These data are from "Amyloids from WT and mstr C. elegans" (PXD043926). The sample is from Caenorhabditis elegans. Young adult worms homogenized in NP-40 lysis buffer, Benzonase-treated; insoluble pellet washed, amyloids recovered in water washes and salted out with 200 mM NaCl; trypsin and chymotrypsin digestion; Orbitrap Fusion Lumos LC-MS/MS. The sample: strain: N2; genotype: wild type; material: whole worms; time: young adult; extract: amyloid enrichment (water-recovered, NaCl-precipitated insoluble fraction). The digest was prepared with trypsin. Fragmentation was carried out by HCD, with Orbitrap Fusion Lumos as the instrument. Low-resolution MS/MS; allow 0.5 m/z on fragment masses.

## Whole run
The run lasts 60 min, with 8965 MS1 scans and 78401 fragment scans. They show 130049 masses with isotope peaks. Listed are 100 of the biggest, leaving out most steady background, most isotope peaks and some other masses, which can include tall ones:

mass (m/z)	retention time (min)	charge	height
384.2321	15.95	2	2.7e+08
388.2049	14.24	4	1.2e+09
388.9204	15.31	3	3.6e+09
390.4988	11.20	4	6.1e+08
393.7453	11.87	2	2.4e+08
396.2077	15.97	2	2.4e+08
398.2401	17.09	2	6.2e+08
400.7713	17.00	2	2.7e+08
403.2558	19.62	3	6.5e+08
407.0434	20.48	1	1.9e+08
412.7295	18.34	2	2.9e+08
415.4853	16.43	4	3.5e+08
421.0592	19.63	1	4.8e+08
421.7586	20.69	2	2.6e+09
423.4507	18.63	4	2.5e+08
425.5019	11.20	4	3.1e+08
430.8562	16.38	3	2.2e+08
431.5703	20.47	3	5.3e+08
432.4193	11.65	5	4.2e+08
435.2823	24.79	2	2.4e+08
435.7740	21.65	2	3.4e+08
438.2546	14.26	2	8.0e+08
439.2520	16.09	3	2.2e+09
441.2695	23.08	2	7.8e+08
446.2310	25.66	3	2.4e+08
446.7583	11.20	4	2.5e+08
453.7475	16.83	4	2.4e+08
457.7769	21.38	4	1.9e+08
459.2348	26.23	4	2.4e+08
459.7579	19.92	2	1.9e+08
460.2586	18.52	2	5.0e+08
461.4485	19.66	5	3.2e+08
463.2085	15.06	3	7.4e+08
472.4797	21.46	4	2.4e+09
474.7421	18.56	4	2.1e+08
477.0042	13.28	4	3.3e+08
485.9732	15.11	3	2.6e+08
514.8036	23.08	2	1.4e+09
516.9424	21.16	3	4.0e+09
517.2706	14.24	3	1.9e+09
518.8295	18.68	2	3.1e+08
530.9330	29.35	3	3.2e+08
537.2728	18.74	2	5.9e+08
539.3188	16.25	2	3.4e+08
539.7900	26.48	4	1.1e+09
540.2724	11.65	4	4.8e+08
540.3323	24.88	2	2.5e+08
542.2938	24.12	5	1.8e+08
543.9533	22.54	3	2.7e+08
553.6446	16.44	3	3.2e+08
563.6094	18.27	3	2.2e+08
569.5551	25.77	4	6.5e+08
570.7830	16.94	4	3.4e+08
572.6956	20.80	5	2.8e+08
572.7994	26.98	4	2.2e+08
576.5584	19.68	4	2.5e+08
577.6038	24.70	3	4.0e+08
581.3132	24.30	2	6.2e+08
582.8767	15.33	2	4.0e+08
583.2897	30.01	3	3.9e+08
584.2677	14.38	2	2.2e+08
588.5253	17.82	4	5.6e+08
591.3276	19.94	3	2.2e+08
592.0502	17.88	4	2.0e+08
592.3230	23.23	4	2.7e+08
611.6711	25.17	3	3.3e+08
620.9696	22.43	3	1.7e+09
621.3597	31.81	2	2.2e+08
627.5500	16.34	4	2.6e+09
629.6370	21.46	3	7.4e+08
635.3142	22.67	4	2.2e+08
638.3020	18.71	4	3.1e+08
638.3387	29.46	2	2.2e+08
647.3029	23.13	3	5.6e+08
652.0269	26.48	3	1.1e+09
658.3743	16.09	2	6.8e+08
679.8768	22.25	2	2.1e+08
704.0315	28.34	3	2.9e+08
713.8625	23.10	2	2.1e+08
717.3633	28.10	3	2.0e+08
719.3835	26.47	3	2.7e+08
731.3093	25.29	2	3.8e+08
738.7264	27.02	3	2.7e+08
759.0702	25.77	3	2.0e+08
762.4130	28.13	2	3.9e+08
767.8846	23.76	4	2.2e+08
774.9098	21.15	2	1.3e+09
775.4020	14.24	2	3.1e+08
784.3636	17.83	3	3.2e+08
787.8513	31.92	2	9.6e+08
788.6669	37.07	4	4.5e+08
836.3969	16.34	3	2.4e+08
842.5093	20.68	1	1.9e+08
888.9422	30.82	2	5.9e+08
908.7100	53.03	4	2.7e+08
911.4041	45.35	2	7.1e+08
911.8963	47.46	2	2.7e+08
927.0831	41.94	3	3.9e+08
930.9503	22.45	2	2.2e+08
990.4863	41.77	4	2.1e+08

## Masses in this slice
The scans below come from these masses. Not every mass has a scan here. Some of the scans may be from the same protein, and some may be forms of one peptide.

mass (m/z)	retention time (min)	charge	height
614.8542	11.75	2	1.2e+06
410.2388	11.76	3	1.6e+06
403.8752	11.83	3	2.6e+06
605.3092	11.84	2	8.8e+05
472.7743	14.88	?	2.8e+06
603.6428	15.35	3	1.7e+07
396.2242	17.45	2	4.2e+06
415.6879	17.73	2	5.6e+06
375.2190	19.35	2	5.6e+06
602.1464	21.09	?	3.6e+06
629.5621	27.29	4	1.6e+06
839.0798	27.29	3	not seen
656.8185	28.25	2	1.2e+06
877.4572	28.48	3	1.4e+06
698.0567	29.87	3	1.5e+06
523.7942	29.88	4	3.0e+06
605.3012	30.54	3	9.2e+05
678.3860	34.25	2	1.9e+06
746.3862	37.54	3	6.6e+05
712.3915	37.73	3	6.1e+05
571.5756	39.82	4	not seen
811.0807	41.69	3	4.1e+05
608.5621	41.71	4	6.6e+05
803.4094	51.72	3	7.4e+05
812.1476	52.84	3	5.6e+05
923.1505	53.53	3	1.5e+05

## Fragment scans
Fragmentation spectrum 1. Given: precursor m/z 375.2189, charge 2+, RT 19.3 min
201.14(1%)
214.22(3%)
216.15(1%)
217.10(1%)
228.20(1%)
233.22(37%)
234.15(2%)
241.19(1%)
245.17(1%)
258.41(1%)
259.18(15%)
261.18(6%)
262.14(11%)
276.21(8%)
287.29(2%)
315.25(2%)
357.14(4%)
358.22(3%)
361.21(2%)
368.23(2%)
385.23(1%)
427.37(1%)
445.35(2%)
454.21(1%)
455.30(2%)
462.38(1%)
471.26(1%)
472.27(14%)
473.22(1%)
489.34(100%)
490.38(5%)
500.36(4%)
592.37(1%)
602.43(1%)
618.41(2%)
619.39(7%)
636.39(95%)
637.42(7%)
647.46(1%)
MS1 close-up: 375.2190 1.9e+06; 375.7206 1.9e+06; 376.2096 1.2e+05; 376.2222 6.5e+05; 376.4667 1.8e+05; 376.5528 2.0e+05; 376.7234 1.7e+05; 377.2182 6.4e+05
Annotation: 262.14 y2 +SR, 361.21 y3 +V, 489.34 y5 +GA, 636.39 y6 +F, 261.18 b2 +LF, 472.27 y5-NH3, 619.39 y6-NH3, 233.22 a2, 473.22 y5-NH3 13C, 490.38 y5 13C, 637.42 y6 13C
Putative IDs:
- LFGAVSR: moderate
- LFAAATR: very weak
Another sequence also explains some of the peaks.

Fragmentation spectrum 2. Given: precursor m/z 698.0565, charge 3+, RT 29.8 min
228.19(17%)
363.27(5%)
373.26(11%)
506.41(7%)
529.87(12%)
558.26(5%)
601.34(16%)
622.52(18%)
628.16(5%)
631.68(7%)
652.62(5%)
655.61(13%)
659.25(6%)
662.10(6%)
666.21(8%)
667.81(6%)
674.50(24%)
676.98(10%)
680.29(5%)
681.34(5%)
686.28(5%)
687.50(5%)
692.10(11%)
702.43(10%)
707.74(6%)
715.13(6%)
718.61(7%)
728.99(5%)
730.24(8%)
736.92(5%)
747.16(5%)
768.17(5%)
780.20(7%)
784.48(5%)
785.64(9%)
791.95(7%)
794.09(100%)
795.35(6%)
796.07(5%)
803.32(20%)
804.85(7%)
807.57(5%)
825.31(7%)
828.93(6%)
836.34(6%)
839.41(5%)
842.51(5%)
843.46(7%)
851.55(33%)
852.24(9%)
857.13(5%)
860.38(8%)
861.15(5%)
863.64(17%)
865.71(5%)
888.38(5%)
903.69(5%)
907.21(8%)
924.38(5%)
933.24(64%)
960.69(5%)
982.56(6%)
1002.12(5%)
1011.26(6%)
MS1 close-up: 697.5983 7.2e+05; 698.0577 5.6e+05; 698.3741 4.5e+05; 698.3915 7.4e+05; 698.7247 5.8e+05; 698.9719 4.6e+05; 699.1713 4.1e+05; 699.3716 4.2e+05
Annotation: 373.26 y3 +VVR, 601.34 y5 +LD, 702.43 y6 +T, 794.09 y14²⁺, 851.55 y15²⁺ +D, 933.24 y16²⁺ +Y, 622.52 y16³⁺, 982.56 y17²⁺ +V, 655.61 y17³⁺, 1011.26 y18²⁺ +G, 674.50 y18³⁺, 228.19 b3 +AGV, 529.87 y14³⁺ or b15-H2O³⁺, 803.32 b15²⁺ or y7, 692.10 p-H2O³⁺
Putative IDs:
- AGVYDPKRVFGVTTLDVVR: very strong

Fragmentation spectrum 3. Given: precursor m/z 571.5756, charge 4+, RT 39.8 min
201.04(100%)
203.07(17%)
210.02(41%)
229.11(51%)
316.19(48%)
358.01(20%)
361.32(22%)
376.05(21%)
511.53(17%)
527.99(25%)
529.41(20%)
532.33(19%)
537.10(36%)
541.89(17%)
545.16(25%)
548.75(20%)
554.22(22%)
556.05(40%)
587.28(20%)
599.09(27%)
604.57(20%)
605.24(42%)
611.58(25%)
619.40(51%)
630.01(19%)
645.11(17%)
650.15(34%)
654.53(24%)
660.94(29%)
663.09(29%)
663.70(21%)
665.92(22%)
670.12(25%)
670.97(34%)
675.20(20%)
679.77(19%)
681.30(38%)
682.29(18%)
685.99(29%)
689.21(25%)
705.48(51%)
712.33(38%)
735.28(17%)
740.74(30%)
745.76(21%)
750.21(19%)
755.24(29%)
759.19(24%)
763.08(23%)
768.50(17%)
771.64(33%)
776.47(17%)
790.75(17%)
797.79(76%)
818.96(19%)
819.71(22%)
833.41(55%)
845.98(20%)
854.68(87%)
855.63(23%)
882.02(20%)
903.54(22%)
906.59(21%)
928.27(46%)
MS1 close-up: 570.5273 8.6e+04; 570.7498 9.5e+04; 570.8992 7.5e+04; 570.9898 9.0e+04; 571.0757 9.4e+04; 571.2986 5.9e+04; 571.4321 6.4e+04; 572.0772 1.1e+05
Annotation: 689.21 y6, 903.54 y8 +TL, 663.09 y11²⁺ +HIK[Carbamyl], 712.33 y12²⁺ +V, 818.96 y14²⁺ +NV, 854.68 y15²⁺ +A, 928.27 y16²⁺ +F, 201.04 b2 +SL, 316.19 b3 +D, 548.75 b10²⁺, 605.24 b11²⁺ +I, 797.79 b14²⁺ +K[Carbamyl]TL
Putative IDs:
- SLDLFANVVHIK[Carbamyl]TLDGIKTR: moderate

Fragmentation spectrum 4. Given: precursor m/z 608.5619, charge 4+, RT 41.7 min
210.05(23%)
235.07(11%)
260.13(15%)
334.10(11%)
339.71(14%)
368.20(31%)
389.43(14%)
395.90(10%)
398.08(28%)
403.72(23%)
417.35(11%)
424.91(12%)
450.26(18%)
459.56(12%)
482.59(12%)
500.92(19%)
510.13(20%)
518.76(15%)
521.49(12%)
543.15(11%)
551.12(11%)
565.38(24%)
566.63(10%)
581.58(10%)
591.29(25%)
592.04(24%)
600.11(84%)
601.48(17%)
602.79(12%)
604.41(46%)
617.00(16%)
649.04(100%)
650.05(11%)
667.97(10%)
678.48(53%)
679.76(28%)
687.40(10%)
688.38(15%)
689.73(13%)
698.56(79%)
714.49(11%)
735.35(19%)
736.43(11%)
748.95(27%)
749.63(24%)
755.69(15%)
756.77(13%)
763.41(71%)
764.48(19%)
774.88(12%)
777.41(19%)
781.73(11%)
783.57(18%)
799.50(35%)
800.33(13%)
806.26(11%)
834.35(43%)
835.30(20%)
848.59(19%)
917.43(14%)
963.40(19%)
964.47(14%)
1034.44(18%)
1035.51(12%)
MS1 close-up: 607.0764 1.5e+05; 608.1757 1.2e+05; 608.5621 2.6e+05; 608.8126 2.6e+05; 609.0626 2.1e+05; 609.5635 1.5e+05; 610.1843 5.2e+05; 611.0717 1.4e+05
Annotation: 450.26 y3 +KFR, 565.38 y4 +D, 678.48 y5 +I, 777.41 y6 +V, 389.43 y6²⁺, 848.59 y7 +A, 424.91 y7²⁺, 963.40 y8 +D, 1034.44 y9 +A, 649.04 y11²⁺ +DF, 698.56 y12²⁺ +V, 748.95 y13²⁺ +T, 799.50 y14²⁺ +T, 543.15 b5, 600.11 b6 +G, 763.41 b7 +Y, 834.35 b8 +A, 518.76 b10²⁺ +TT, 917.43 b9-H2O, 735.35 b14²⁺ or a7, 604.41 p-H2O⁴⁺, 764.48 b7 13C, 835.30 b8 13C, 964.47 y8 13C, 1035.51 y9 13C
Putative IDs:
- TRDLGGYATTVDFADAVIDKFR: very strong

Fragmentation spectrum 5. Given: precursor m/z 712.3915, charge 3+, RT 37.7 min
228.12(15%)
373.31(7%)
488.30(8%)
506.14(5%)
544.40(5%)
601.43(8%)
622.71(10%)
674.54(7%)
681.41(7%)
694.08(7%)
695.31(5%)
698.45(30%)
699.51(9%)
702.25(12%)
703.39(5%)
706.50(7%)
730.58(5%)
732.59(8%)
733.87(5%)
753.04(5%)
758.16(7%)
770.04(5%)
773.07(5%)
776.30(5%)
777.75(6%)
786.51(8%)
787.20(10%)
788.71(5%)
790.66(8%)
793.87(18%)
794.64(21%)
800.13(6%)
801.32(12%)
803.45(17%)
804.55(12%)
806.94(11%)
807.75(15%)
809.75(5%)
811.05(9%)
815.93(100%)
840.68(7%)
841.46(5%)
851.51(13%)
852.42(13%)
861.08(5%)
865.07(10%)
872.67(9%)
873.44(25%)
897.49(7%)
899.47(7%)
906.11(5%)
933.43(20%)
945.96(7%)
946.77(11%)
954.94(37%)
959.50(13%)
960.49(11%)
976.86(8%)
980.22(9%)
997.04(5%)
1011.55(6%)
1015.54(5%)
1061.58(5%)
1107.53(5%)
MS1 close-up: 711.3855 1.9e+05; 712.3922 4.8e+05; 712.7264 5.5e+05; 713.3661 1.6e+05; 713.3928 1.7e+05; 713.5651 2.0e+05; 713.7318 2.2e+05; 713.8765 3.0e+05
Annotation: no assignments
Putative IDs: none found

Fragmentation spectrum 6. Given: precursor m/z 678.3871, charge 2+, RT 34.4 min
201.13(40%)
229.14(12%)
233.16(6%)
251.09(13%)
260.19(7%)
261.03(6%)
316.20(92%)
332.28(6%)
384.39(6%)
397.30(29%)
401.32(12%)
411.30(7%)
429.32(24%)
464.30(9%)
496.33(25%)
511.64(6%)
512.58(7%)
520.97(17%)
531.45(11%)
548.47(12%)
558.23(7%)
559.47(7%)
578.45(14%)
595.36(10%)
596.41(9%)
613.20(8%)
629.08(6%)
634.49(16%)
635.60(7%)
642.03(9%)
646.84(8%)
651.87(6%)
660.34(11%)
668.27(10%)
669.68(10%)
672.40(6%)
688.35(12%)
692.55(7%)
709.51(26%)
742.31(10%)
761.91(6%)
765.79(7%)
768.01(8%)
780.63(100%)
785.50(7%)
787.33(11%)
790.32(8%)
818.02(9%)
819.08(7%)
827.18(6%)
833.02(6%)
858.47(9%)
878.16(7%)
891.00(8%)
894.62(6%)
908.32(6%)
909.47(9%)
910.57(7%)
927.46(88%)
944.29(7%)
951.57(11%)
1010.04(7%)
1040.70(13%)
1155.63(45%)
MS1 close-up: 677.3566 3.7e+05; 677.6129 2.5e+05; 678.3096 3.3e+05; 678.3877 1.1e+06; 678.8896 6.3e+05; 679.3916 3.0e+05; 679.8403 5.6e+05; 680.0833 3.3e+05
Annotation: 260.19 y2 +IK, 397.30 y3 +H, 496.33 y4 +V, 595.36 y5 +V, 709.51 y6 +N, 780.63 y7 +A, 927.46 y8 +F, 464.30 y8²⁺, 1040.70 y9 +L, 520.97 y9²⁺, 1155.63 y10 +D, 201.13 b2 +SL, 316.20 b3 +D, 429.32 b4 +L, 692.55 y6-NH3, 411.30 b4-H2O, 558.23 b5-H2O, 401.32 a4, 578.45 y5-NH3 or y10²⁺, 669.68 p-H2O²⁺
Putative IDs:
- SLDLFANVVHIK: very strong

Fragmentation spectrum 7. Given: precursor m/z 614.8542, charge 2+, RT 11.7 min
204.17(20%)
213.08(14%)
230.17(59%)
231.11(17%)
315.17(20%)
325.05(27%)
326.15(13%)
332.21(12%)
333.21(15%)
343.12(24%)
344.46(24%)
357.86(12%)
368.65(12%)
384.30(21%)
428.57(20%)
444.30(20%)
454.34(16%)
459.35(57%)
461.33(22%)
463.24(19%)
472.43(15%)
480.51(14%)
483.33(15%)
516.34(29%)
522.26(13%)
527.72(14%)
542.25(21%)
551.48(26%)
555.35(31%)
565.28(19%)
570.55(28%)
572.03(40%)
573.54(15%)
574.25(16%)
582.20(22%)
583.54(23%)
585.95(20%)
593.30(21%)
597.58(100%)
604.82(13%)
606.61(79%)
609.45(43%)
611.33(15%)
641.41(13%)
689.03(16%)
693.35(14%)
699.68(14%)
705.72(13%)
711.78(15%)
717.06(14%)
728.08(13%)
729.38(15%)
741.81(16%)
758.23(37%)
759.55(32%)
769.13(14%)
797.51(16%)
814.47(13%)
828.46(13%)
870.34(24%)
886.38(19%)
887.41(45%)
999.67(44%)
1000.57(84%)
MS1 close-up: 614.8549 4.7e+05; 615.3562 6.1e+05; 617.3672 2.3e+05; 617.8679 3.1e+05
Annotation: 204.17 y2 +GK, 332.21 y3 +Q, 758.23 y7, 886.38 y8 +Q, 999.67 y9 +L, 230.17 b2 +TK, 343.12 b3 +L, 213.08 b2-NH3, 325.05 b3-H2O, 454.34 b4-NH3, 315.17 a3 or y3-NH3
Putative IDs:
- TKLQGQIQQGK: strong

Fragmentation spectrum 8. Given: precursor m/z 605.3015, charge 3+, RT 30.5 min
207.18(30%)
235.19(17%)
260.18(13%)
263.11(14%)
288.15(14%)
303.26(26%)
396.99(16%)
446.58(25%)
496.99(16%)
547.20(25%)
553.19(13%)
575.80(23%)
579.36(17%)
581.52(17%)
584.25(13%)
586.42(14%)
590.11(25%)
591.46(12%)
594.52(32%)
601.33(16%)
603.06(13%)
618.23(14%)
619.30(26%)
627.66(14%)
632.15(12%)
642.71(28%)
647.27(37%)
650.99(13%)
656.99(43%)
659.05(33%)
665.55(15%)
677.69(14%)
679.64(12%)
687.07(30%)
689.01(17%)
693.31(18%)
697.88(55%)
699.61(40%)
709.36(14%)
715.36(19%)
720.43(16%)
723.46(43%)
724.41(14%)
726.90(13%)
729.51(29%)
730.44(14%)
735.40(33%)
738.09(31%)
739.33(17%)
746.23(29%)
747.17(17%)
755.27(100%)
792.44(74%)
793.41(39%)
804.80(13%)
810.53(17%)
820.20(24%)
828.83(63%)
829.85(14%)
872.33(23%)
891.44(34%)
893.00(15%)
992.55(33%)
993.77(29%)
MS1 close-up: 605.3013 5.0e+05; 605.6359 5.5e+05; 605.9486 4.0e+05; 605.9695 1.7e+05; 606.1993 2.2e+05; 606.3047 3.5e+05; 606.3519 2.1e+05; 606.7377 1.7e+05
Annotation: 303.26 y2 +KR, 579.36 y4 +FE, 735.40 y6 +GV, 792.44 y7 +G, 891.44 y8 +V, 446.58 y8²⁺, 992.55 y9 +T, 496.99 y9²⁺, 590.11 y10²⁺ +W, 647.27 y11²⁺ +N, 755.27 y13²⁺ +DT, 828.83 y14²⁺ +F, 288.15 b3-H2O, 618.23 b6-H2O or b12²⁺, 793.41 y7 13C
Putative IDs:
- ASFDTNWTVGGVFEKR: very strong

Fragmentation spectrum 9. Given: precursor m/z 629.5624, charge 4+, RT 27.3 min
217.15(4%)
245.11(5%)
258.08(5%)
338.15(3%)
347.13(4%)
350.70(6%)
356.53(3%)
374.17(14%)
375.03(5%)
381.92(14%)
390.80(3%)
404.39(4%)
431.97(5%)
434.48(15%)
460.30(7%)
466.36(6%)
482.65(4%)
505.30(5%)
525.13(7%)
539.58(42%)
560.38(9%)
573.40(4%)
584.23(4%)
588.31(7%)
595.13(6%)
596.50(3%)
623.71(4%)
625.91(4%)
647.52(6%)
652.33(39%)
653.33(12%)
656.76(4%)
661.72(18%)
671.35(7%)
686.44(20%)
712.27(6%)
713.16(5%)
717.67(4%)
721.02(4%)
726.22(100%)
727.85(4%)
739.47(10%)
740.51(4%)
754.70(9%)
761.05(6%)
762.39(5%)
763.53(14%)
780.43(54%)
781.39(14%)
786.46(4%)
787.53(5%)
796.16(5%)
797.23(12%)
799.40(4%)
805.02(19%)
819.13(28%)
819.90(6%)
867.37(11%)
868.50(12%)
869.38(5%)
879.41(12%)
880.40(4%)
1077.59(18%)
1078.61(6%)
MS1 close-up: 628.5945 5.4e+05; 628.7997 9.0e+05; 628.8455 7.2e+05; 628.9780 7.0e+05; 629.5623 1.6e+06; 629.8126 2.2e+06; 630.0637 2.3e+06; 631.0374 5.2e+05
Annotation: 338.15 y2 +YR, 466.36 y3 +Q, 652.33 y5 +GE, 780.43 y6 +Q, 879.41 y7 +V, 505.30 b4, 739.47 b6 +PH, 867.37 b7 +Q, 434.48 b7²⁺, 1077.59 b9 +PI, 539.58 b9²⁺, 661.72 b11²⁺ +PF, 726.22 b12²⁺ +E, 819.13 b13²⁺ +W, 868.50 b14²⁺ +V, 762.39 y6-H2O, 374.17 b3-NH3, 375.03 b3-NH3 13C, 653.33 y5 13C, 740.51 b6 13C, 781.39 y6 13C, 880.40 y7 13C, 1078.61 b9 13C
Putative IDs:
- SRFNPHQPIPFEWVQGEQYR: very strong

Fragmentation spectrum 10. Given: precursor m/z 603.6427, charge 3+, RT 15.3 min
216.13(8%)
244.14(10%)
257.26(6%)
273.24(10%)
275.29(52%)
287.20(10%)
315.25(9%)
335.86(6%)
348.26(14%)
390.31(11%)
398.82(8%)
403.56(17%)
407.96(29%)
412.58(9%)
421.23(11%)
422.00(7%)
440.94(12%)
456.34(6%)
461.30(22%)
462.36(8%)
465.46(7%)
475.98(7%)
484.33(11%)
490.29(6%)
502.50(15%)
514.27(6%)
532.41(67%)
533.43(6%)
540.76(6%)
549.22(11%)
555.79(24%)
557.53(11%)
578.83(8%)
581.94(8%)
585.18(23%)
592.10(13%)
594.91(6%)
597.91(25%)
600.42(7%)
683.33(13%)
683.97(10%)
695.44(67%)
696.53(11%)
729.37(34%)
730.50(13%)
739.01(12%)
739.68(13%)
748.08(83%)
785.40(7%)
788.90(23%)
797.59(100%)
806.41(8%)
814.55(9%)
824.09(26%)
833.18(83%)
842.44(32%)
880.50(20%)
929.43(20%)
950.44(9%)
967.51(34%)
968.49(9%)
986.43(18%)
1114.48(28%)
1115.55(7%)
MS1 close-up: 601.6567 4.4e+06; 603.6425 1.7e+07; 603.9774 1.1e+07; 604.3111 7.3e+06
Annotation: 275.29 y2 +KK, 390.31 y3 +D, 461.30 y4 +A, 532.41 y5 +A, 695.44 y6 +Y, 348.26 y6²⁺, 880.50 y8 +GQ, 440.94 y8²⁺, 967.51 y9 +S, 484.33 y9²⁺, 540.76 y10²⁺ +I, 683.33 y12²⁺ +RE, 748.08 y13²⁺ +E, 797.59 y14²⁺ +V, 833.18 y15²⁺ +A, 555.79 y15³⁺, 216.13 b3 +GSA, 315.25 b4 +V, 600.42 b6 +ER, 729.37 b7 +E, 842.44 b8 +I, 929.43 b9 +S, 465.46 b9²⁺, 986.43 b10 +G, 1114.48 b11 +Q, 257.26 y2-H2O, 514.27 y5-H2O, 806.41 y7-NH3, 950.44 y9-NH3, 739.01 y13-H2O²⁺, 287.20 a4, 597.91 p-H2O³⁺, 462.36 y4 13C, 533.43 y5 13C, 696.53 y6 13C, 730.50 b7 13C, 968.49 y9 13C, 1115.55 b11 13C
Putative IDs:
- GSAVEREISGQYAADKK: very strong

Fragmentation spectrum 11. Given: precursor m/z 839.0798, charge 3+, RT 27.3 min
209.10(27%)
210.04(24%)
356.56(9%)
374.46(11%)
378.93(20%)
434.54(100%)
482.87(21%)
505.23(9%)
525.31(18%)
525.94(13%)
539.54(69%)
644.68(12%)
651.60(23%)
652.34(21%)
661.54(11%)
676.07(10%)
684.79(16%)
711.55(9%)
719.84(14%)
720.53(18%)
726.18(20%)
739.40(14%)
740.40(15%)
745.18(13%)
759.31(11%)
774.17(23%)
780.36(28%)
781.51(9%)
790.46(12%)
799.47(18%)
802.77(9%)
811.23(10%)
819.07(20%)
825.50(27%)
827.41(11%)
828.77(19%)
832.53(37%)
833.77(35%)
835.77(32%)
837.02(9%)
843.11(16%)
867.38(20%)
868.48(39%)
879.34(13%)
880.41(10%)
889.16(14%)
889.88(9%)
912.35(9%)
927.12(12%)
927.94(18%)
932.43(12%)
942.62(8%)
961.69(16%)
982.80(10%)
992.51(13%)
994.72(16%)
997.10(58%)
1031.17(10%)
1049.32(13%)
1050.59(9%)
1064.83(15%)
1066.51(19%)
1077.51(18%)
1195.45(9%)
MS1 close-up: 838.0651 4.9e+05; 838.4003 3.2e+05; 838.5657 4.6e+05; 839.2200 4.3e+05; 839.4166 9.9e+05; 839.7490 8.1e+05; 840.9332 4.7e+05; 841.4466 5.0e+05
Same neutral mass as scan 9, at another charge and at about the same time. The peaks in common include that scan's b9²⁺, b11²⁺, b12²⁺, b13²⁺, b14²⁺, y5, y6 and y7.
Annotation: 652.34 y5, 780.36 y6 +Q, 879.34 y7 +V, 719.84 y11²⁺, 889.16 y14²⁺ +QPI, 505.23 b4, 739.40 b6 +PH, 867.38 b7 +Q, 434.54 b7²⁺, 482.87 b8²⁺ +P, 1077.51 b9 +I, 539.54 b9²⁺, 661.54 b11²⁺ +PF, 726.18 b12²⁺ +E, 819.07 b13²⁺ +W, 868.48 b14²⁺ +V, 932.43 b15²⁺ +Q, 997.10 y16-H2O²⁺, 781.51 y6 13C
Putative IDs:
- SRFNPHQPIPFEWVQGEQYR: very strong

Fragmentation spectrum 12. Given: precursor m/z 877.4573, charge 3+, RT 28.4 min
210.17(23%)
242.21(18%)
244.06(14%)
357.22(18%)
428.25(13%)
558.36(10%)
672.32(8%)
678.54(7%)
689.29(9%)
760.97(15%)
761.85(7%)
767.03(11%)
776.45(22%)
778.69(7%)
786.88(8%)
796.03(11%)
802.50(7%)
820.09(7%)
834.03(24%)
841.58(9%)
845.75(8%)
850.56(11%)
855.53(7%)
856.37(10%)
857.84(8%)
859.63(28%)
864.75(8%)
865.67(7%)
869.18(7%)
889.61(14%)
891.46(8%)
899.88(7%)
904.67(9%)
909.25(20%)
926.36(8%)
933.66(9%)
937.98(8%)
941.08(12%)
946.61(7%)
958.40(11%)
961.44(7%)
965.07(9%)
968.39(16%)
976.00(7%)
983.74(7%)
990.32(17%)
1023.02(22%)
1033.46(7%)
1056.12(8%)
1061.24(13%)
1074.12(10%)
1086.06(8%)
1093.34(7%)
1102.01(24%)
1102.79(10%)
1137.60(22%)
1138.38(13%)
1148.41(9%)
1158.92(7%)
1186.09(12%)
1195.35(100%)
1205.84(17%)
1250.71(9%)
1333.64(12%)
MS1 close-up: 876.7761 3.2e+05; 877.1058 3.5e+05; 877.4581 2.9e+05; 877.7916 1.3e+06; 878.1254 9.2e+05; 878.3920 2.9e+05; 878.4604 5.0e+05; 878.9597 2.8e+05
Annotation: 558.36 y6, 689.29 y7 +M, 776.45 y8 +S, 889.61 y9 +L, 1148.41 y12 +SAT, 1205.84 y13 +G, 1333.64 y15 +GA, 767.03 y17²⁺ +KA, 802.50 y18²⁺ +A, 859.63 y19²⁺ +N, 909.25 y20²⁺ +V, 958.40 y21²⁺ +V, 1023.02 y22²⁺ +E, 1102.01 y24²⁺ +GT, 1137.60 y25²⁺ +A, 1195.35 y26²⁺ +D, 242.21 b2 +IQ, 357.22 b3 +D, 428.25 b4 +A, 672.32 y7-NH3, 850.56 y19-H2O²⁺, 1093.34 y24-H2O²⁺
Putative IDs:
- IQDAGTEVVNAKAGAGSATLSMALAGAR: very strong

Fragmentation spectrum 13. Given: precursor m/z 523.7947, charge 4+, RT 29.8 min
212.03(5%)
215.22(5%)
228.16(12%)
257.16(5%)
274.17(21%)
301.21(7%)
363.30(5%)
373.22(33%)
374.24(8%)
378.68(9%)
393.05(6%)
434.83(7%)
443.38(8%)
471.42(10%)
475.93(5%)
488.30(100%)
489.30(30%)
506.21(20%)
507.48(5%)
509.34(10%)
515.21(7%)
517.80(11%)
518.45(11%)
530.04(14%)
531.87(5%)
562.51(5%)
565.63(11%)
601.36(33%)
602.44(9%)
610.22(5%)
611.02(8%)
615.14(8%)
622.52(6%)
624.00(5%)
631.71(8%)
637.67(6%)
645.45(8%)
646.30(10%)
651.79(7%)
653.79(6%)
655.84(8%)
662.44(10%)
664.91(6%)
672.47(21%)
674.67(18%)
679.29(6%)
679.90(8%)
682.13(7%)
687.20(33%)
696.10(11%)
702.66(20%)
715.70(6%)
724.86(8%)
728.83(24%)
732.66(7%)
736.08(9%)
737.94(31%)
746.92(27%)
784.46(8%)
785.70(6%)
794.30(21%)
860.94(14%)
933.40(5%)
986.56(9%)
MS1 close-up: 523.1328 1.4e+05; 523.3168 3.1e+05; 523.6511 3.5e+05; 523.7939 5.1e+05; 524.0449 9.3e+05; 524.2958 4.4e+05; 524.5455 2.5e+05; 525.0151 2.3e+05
Same neutral mass as scan 2, at another charge and at about the same time. Shared peaks include scan 2's b3, y3, y5 and y18³⁺.
Annotation: 274.17 y2 +VR, 373.22 y3 +V, 488.30 y4 +D, 601.36 y5 +L, 301.21 y5²⁺, 674.67 y18³⁺, 228.16 b3 +AGV, 506.21 b5 +YD, 986.56 b9, 378.68 b10³⁺ +F, 645.45 b12²⁺ +GV, 696.10 b13²⁺ +T, 860.94 b16²⁺ +TLD, 257.16 y2-NH3, 672.47 y12-H2O²⁺, 374.24 y3 13C, 489.30 y4 13C, 602.44 y5 13C
Putative IDs:
- AGVYDPKRVFGVTTLDVVR: very strong

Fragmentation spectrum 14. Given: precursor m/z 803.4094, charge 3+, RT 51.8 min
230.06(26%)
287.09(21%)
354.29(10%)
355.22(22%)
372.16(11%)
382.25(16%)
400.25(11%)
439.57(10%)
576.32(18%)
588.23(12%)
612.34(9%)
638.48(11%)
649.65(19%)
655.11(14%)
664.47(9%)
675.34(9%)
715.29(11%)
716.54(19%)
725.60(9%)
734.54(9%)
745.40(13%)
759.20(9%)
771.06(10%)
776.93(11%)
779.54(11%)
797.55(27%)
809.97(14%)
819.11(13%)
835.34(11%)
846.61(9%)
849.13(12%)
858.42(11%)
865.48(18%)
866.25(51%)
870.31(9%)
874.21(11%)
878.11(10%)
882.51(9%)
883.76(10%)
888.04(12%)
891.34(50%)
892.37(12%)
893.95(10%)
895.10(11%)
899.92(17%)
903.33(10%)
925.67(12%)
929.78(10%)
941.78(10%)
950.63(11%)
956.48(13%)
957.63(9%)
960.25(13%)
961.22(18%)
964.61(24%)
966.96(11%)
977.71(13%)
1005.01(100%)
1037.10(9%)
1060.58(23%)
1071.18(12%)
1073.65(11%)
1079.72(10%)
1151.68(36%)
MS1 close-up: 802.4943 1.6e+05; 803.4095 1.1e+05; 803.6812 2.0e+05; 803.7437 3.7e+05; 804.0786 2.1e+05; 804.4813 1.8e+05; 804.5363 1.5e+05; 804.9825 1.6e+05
Annotation: 576.32 y4, 675.34 y5 +V, 891.34 y7 +SE, 1151.68 y9 +FL, 835.34 y13²⁺, 899.92 y14²⁺ +E, 956.48 y15²⁺ +I, 1005.01 y16²⁺ +P, 230.06 b2 +QT, 287.09 b3 +G, 400.25 b4 +I, 382.25 b4-H2O, 858.42 b15-H2O²⁺ or a8, 797.55 p-H2O³⁺, 892.37 y7 13C
Putative IDs:
- QTGIPIEFEEIFLSEVHYTR: very strong

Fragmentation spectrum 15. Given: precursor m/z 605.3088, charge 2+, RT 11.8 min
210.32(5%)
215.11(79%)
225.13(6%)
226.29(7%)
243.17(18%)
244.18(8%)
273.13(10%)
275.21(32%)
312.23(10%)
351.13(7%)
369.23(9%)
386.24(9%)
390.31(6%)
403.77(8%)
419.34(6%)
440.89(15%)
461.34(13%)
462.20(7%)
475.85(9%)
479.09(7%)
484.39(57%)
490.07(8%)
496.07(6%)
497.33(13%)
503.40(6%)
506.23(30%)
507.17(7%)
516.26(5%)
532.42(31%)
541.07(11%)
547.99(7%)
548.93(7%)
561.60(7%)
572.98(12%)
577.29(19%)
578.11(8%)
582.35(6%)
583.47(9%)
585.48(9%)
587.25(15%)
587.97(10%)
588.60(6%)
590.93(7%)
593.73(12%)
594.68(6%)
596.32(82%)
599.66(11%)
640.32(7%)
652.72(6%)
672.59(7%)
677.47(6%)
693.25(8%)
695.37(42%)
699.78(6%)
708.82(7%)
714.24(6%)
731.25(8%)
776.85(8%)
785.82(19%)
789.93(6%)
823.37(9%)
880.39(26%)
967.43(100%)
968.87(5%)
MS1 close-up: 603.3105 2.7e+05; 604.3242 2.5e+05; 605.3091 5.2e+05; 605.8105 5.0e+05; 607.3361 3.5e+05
Against scan 10, this peptide measures about 599.30 Da lighter. Shared peaks include scan 10's y4, y5, y6, y8, y8²⁺, y9, y9²⁺ and y10²⁺. Moved by the same mass: that scan's b8 to 243.17 (b2 here).
Annotation: 275.21 y2 +KK, 390.31 y3 +D, 461.34 y4 +A, 532.42 y5 +A, 695.37 y6 +Y, 823.37 y7 +Q, 880.39 y8 +G, 440.89 y8²⁺, 967.43 y9 +S, 484.39 y9²⁺, 541.07 y10²⁺ +I, 243.17 b2 +EI, 677.47 y6-H2O, 225.13 b2-H2O, 312.23 b3-H2O, 369.23 b4-H2O, 497.33 b5-H2O, 731.25 b7-H2O, 215.11 a2, 596.32 p-H2O²⁺
Putative IDs:
- EISGQYAADKK: very strong

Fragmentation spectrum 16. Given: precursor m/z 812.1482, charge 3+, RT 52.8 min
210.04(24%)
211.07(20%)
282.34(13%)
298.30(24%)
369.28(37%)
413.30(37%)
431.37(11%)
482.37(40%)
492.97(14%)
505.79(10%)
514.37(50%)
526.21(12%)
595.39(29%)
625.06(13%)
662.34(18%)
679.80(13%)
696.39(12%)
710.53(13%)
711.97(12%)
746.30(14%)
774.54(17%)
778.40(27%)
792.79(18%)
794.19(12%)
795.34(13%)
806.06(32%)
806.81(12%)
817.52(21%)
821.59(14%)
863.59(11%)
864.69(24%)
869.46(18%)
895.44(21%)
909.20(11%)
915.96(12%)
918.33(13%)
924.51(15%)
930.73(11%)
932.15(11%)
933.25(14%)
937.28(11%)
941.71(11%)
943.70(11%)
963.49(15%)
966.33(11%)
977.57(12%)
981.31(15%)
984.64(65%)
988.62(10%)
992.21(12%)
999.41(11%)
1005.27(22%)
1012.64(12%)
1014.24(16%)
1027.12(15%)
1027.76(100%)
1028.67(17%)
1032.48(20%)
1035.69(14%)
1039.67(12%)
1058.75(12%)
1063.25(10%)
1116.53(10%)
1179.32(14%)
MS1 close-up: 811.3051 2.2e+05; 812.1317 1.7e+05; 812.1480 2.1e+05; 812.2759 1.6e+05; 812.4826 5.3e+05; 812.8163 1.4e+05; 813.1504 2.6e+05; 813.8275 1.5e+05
Annotation: 431.37 y3 +LK[Carbamyl]K, 817.52 y7, 930.73 y8 +I, 1027.76 y9 +P, 514.37 y9²⁺, 298.30 b3 +ALI, 369.28 b4 +A, 482.37 b5 +I, 413.30 y3-H2O, 988.62 b10-H2O, 595.39 b6 or b12-H2O²⁺, 806.06 p-H2O³⁺, 1028.67 y9 13C
Putative IDs:
- ALIAIITNPVNSTVPIASEVLK[Carbamyl]K: very weak
- ALIAIITNPVNSTVPIASEVLKK[Carbamyl]: very weak
The doubt is over which residue is modified.

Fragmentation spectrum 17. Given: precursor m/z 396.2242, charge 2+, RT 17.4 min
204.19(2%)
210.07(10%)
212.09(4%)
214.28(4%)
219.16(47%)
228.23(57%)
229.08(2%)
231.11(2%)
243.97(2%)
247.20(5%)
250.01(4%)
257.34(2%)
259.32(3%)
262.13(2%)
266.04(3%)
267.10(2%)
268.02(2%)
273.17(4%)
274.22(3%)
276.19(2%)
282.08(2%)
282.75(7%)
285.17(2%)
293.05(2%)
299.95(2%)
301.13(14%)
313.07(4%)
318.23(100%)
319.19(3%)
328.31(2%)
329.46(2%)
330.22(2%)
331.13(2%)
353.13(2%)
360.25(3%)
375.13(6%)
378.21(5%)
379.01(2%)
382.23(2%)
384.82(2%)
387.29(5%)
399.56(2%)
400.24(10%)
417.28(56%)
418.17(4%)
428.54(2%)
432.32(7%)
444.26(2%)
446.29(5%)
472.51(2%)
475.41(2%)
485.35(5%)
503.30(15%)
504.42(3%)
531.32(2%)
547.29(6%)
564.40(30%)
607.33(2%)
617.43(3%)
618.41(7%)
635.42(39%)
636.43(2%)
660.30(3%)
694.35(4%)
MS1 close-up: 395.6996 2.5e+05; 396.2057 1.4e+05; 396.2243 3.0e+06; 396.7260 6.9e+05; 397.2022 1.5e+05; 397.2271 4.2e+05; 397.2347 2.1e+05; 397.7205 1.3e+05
Annotation: 318.23 y3 +KGN, 417.28 y4 +V, 564.40 y5 +F, 635.42 y6 +A, 228.23 b3 +GVA, 301.13 y3-NH3, 400.24 y4-NH3, 547.29 y5-NH3, 618.41 y6-NH3, 210.07 b3-H2O, 418.17 y4 13C, 636.43 y6 13C
Putative IDs:
- GVAFVKGN: strong

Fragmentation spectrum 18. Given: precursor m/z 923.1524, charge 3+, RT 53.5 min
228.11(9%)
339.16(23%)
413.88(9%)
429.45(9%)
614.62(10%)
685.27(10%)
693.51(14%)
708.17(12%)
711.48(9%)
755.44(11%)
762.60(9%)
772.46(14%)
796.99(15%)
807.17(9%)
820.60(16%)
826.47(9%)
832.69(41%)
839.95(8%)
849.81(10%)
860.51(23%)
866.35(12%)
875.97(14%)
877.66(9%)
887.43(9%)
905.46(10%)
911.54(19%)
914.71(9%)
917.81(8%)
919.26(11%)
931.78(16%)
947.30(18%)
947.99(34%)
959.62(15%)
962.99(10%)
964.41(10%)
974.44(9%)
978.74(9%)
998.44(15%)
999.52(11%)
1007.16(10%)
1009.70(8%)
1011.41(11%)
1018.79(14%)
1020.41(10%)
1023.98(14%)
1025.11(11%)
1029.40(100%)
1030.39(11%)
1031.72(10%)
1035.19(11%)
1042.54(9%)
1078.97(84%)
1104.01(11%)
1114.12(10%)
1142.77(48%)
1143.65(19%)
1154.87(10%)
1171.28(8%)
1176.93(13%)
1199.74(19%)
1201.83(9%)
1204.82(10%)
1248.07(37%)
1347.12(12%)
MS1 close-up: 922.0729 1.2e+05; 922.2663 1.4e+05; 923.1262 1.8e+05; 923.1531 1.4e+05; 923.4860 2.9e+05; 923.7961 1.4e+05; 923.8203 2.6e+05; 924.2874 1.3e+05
Annotation: 875.97 y15²⁺, 919.26 y16²⁺ +S, 947.99 y17²⁺ +G, 1029.40 y18²⁺ +Y, 1078.97 y19²⁺ +V, 1142.77 y20²⁺ +Q, 1248.07 y22²⁺ +PL, 711.48 b7, 931.78 b9 +YG, 1018.79 b10 +S, 1176.93 b12 +GT, 820.60 y7-NH3, 693.51 b7-H2O, 914.71 b9-NH3, 685.27 b14-H2O²⁺
Putative IDs:
- DGTPLQVYGSGTPLRQFIYSIDLAR: weak

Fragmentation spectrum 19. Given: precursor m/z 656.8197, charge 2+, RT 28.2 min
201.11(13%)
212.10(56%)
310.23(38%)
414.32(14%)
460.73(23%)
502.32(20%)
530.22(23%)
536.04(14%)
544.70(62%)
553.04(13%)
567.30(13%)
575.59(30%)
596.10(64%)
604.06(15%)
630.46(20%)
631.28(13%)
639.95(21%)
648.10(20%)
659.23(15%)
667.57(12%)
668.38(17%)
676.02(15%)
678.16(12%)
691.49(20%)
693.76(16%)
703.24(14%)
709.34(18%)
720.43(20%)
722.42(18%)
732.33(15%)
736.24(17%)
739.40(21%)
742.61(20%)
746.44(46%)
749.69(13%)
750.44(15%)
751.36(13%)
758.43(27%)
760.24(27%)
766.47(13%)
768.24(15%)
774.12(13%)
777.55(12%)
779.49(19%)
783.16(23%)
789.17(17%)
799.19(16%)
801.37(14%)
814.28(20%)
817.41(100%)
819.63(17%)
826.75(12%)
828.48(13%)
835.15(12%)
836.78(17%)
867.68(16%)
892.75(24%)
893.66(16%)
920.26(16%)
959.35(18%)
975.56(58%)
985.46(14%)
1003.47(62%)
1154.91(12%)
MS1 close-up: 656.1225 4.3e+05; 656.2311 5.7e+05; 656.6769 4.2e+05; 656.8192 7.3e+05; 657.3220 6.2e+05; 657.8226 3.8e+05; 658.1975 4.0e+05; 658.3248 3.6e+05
Annotation: 310.23 y2 +KY, 567.30 y4 +AW, 460.73 y7²⁺ +HTD, 544.70 y9²⁺ +PA, 530.22 b5, 746.44 b7 +TD, 817.41 b8 +A, 1003.47 b9 +W, 985.46 b9-H2O, 502.32 a5 or b9²⁺, 648.10 p-H2O²⁺
Putative IDs:
- [Gln->pyro-Glu]-QLPAHTDAWKY: very strong

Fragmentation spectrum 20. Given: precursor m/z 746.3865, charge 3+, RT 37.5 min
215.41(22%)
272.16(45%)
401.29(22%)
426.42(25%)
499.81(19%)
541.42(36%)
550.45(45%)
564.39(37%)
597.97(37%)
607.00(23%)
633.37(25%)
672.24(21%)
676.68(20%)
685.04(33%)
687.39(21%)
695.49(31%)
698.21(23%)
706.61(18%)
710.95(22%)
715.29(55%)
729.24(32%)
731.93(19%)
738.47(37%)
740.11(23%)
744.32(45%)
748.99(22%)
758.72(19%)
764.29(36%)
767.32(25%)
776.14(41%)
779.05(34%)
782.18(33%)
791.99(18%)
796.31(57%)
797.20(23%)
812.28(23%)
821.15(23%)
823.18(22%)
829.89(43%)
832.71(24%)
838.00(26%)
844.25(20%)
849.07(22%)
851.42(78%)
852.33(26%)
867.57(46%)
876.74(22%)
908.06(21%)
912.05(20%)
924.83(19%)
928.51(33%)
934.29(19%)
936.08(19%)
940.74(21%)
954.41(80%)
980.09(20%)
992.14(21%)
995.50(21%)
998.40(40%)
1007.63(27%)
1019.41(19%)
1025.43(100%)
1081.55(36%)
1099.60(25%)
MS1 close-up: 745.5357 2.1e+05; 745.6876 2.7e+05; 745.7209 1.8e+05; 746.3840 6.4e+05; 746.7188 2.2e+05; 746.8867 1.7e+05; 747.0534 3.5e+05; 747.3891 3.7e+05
Annotation: 272.16 y2 +PR, 401.29 y3 +E, 564.39 y4 +Y, 695.49 y5 +M, 796.31 y6 +T, 867.57 y7 +A, 954.41 y8 +S, 1025.43 y9 +A, 779.05 y14²⁺, 738.47 b7, 851.42 b8 +I, 426.42 b8²⁺, 998.40 b9 +F, 499.81 b9²⁺, 1099.60 b10 +T, 550.45 b10²⁺, 607.00 b11²⁺ +I, 633.37 b12-H2O²⁺, 797.20 y6 13C, 852.33 b8 13C
Putative IDs:
- VRVNPDGIFTIASATMYEPR: very strong

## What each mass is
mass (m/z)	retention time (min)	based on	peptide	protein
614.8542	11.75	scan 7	TKLQGQIQQGK	tomm-40
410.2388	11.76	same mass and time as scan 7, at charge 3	TKLQGQIQQGK	tomm-40
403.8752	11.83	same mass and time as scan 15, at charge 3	EISGQYAADKK	trap-3
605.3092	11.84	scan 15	EISGQYAADKK	trap-3
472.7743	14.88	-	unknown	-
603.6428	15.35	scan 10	GSAVEREISGQYAADKK	trap-3
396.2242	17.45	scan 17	GVAFVKGN	mdh-2
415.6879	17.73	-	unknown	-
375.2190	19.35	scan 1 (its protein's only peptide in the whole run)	LFGAVSR (uncertain)	Transmembrane protein (Q7YWX8), if the peptide is right (rests on one peptide)
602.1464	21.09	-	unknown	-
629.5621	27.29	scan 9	SRFNPHQPIPFEWVQGEQYR	pqn-52
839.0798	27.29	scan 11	SRFNPHQPIPFEWVQGEQYR	pqn-52
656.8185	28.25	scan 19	[Gln->pyro-Glu]-QLPAHTDAWKY	Complex I-B12 (Q9NAI7)
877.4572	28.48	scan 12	IQDAGTEVVNAKAGAGSATLSMALAGAR	mdh-2
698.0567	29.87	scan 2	AGVYDPKRVFGVTTLDVVR	mdh-2
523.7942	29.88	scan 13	AGVYDPKRVFGVTTLDVVR	mdh-2
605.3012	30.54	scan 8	ASFDTNWTVGGVFEKR	tomm-40
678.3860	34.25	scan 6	SLDLFANVVHIK	idhb-1
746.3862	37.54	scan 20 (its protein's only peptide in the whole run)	VRVNPDGIFTIASATMYEPR	hsp-110 (rests on one peptide)
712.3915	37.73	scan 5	unknown	-
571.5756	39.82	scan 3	SLDLFANVVHIK[Carbamyl]TLDGIKTR (uncertain)	idhb-1, if the peptide is right
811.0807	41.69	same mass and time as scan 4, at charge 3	TRDLGGYATTVDFADAVIDKFR	idhb-1
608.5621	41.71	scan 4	TRDLGGYATTVDFADAVIDKFR	idhb-1
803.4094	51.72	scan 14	QTGIPIEFEEIFLSEVHYTR	idhb-1
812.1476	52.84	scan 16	ALIAIITNPVNSTVPIASEVLK[Carbamyl]K (only a guess)	mdh-2, if the peptide is right
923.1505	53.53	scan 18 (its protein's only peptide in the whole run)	DGTPLQVYGSGTPLRQFIYSIDLAR (only a guess)	ger-1, if the peptide is right (rests on one peptide)

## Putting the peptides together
- Scans 2, 12, 13 and 17: 3 peptides of Malate dehydrogenase, mitochondrial (mdh-2, O02640). These scans cover residues 162-180, 234-261 and 334-341 of its 341 residues. Scan 16 may belong here too.
- Scans 4, 6 and 14: 3 peptides of Probable isocitrate dehydrogenase [NAD] subunit beta, mitochondrial (idhb-1, Q93353). These scans cover residues 67-86, 131-142 and 357-378 of its 379 residues. Scan 3 may belong here too.
- Scans 7 and 8: 2 peptides of Mitochondrial import receptor subunit TOM40 homolog (tomm-40, Q18090). These scans cover residues 110-120 and 255-270 of its 301 residues.
- Scans 10 and 15: 2 peptides of Translocon-associated protein subunit gamma (trap-3, Q95XS1). These scans cover residues 88-104 of its 178 residues.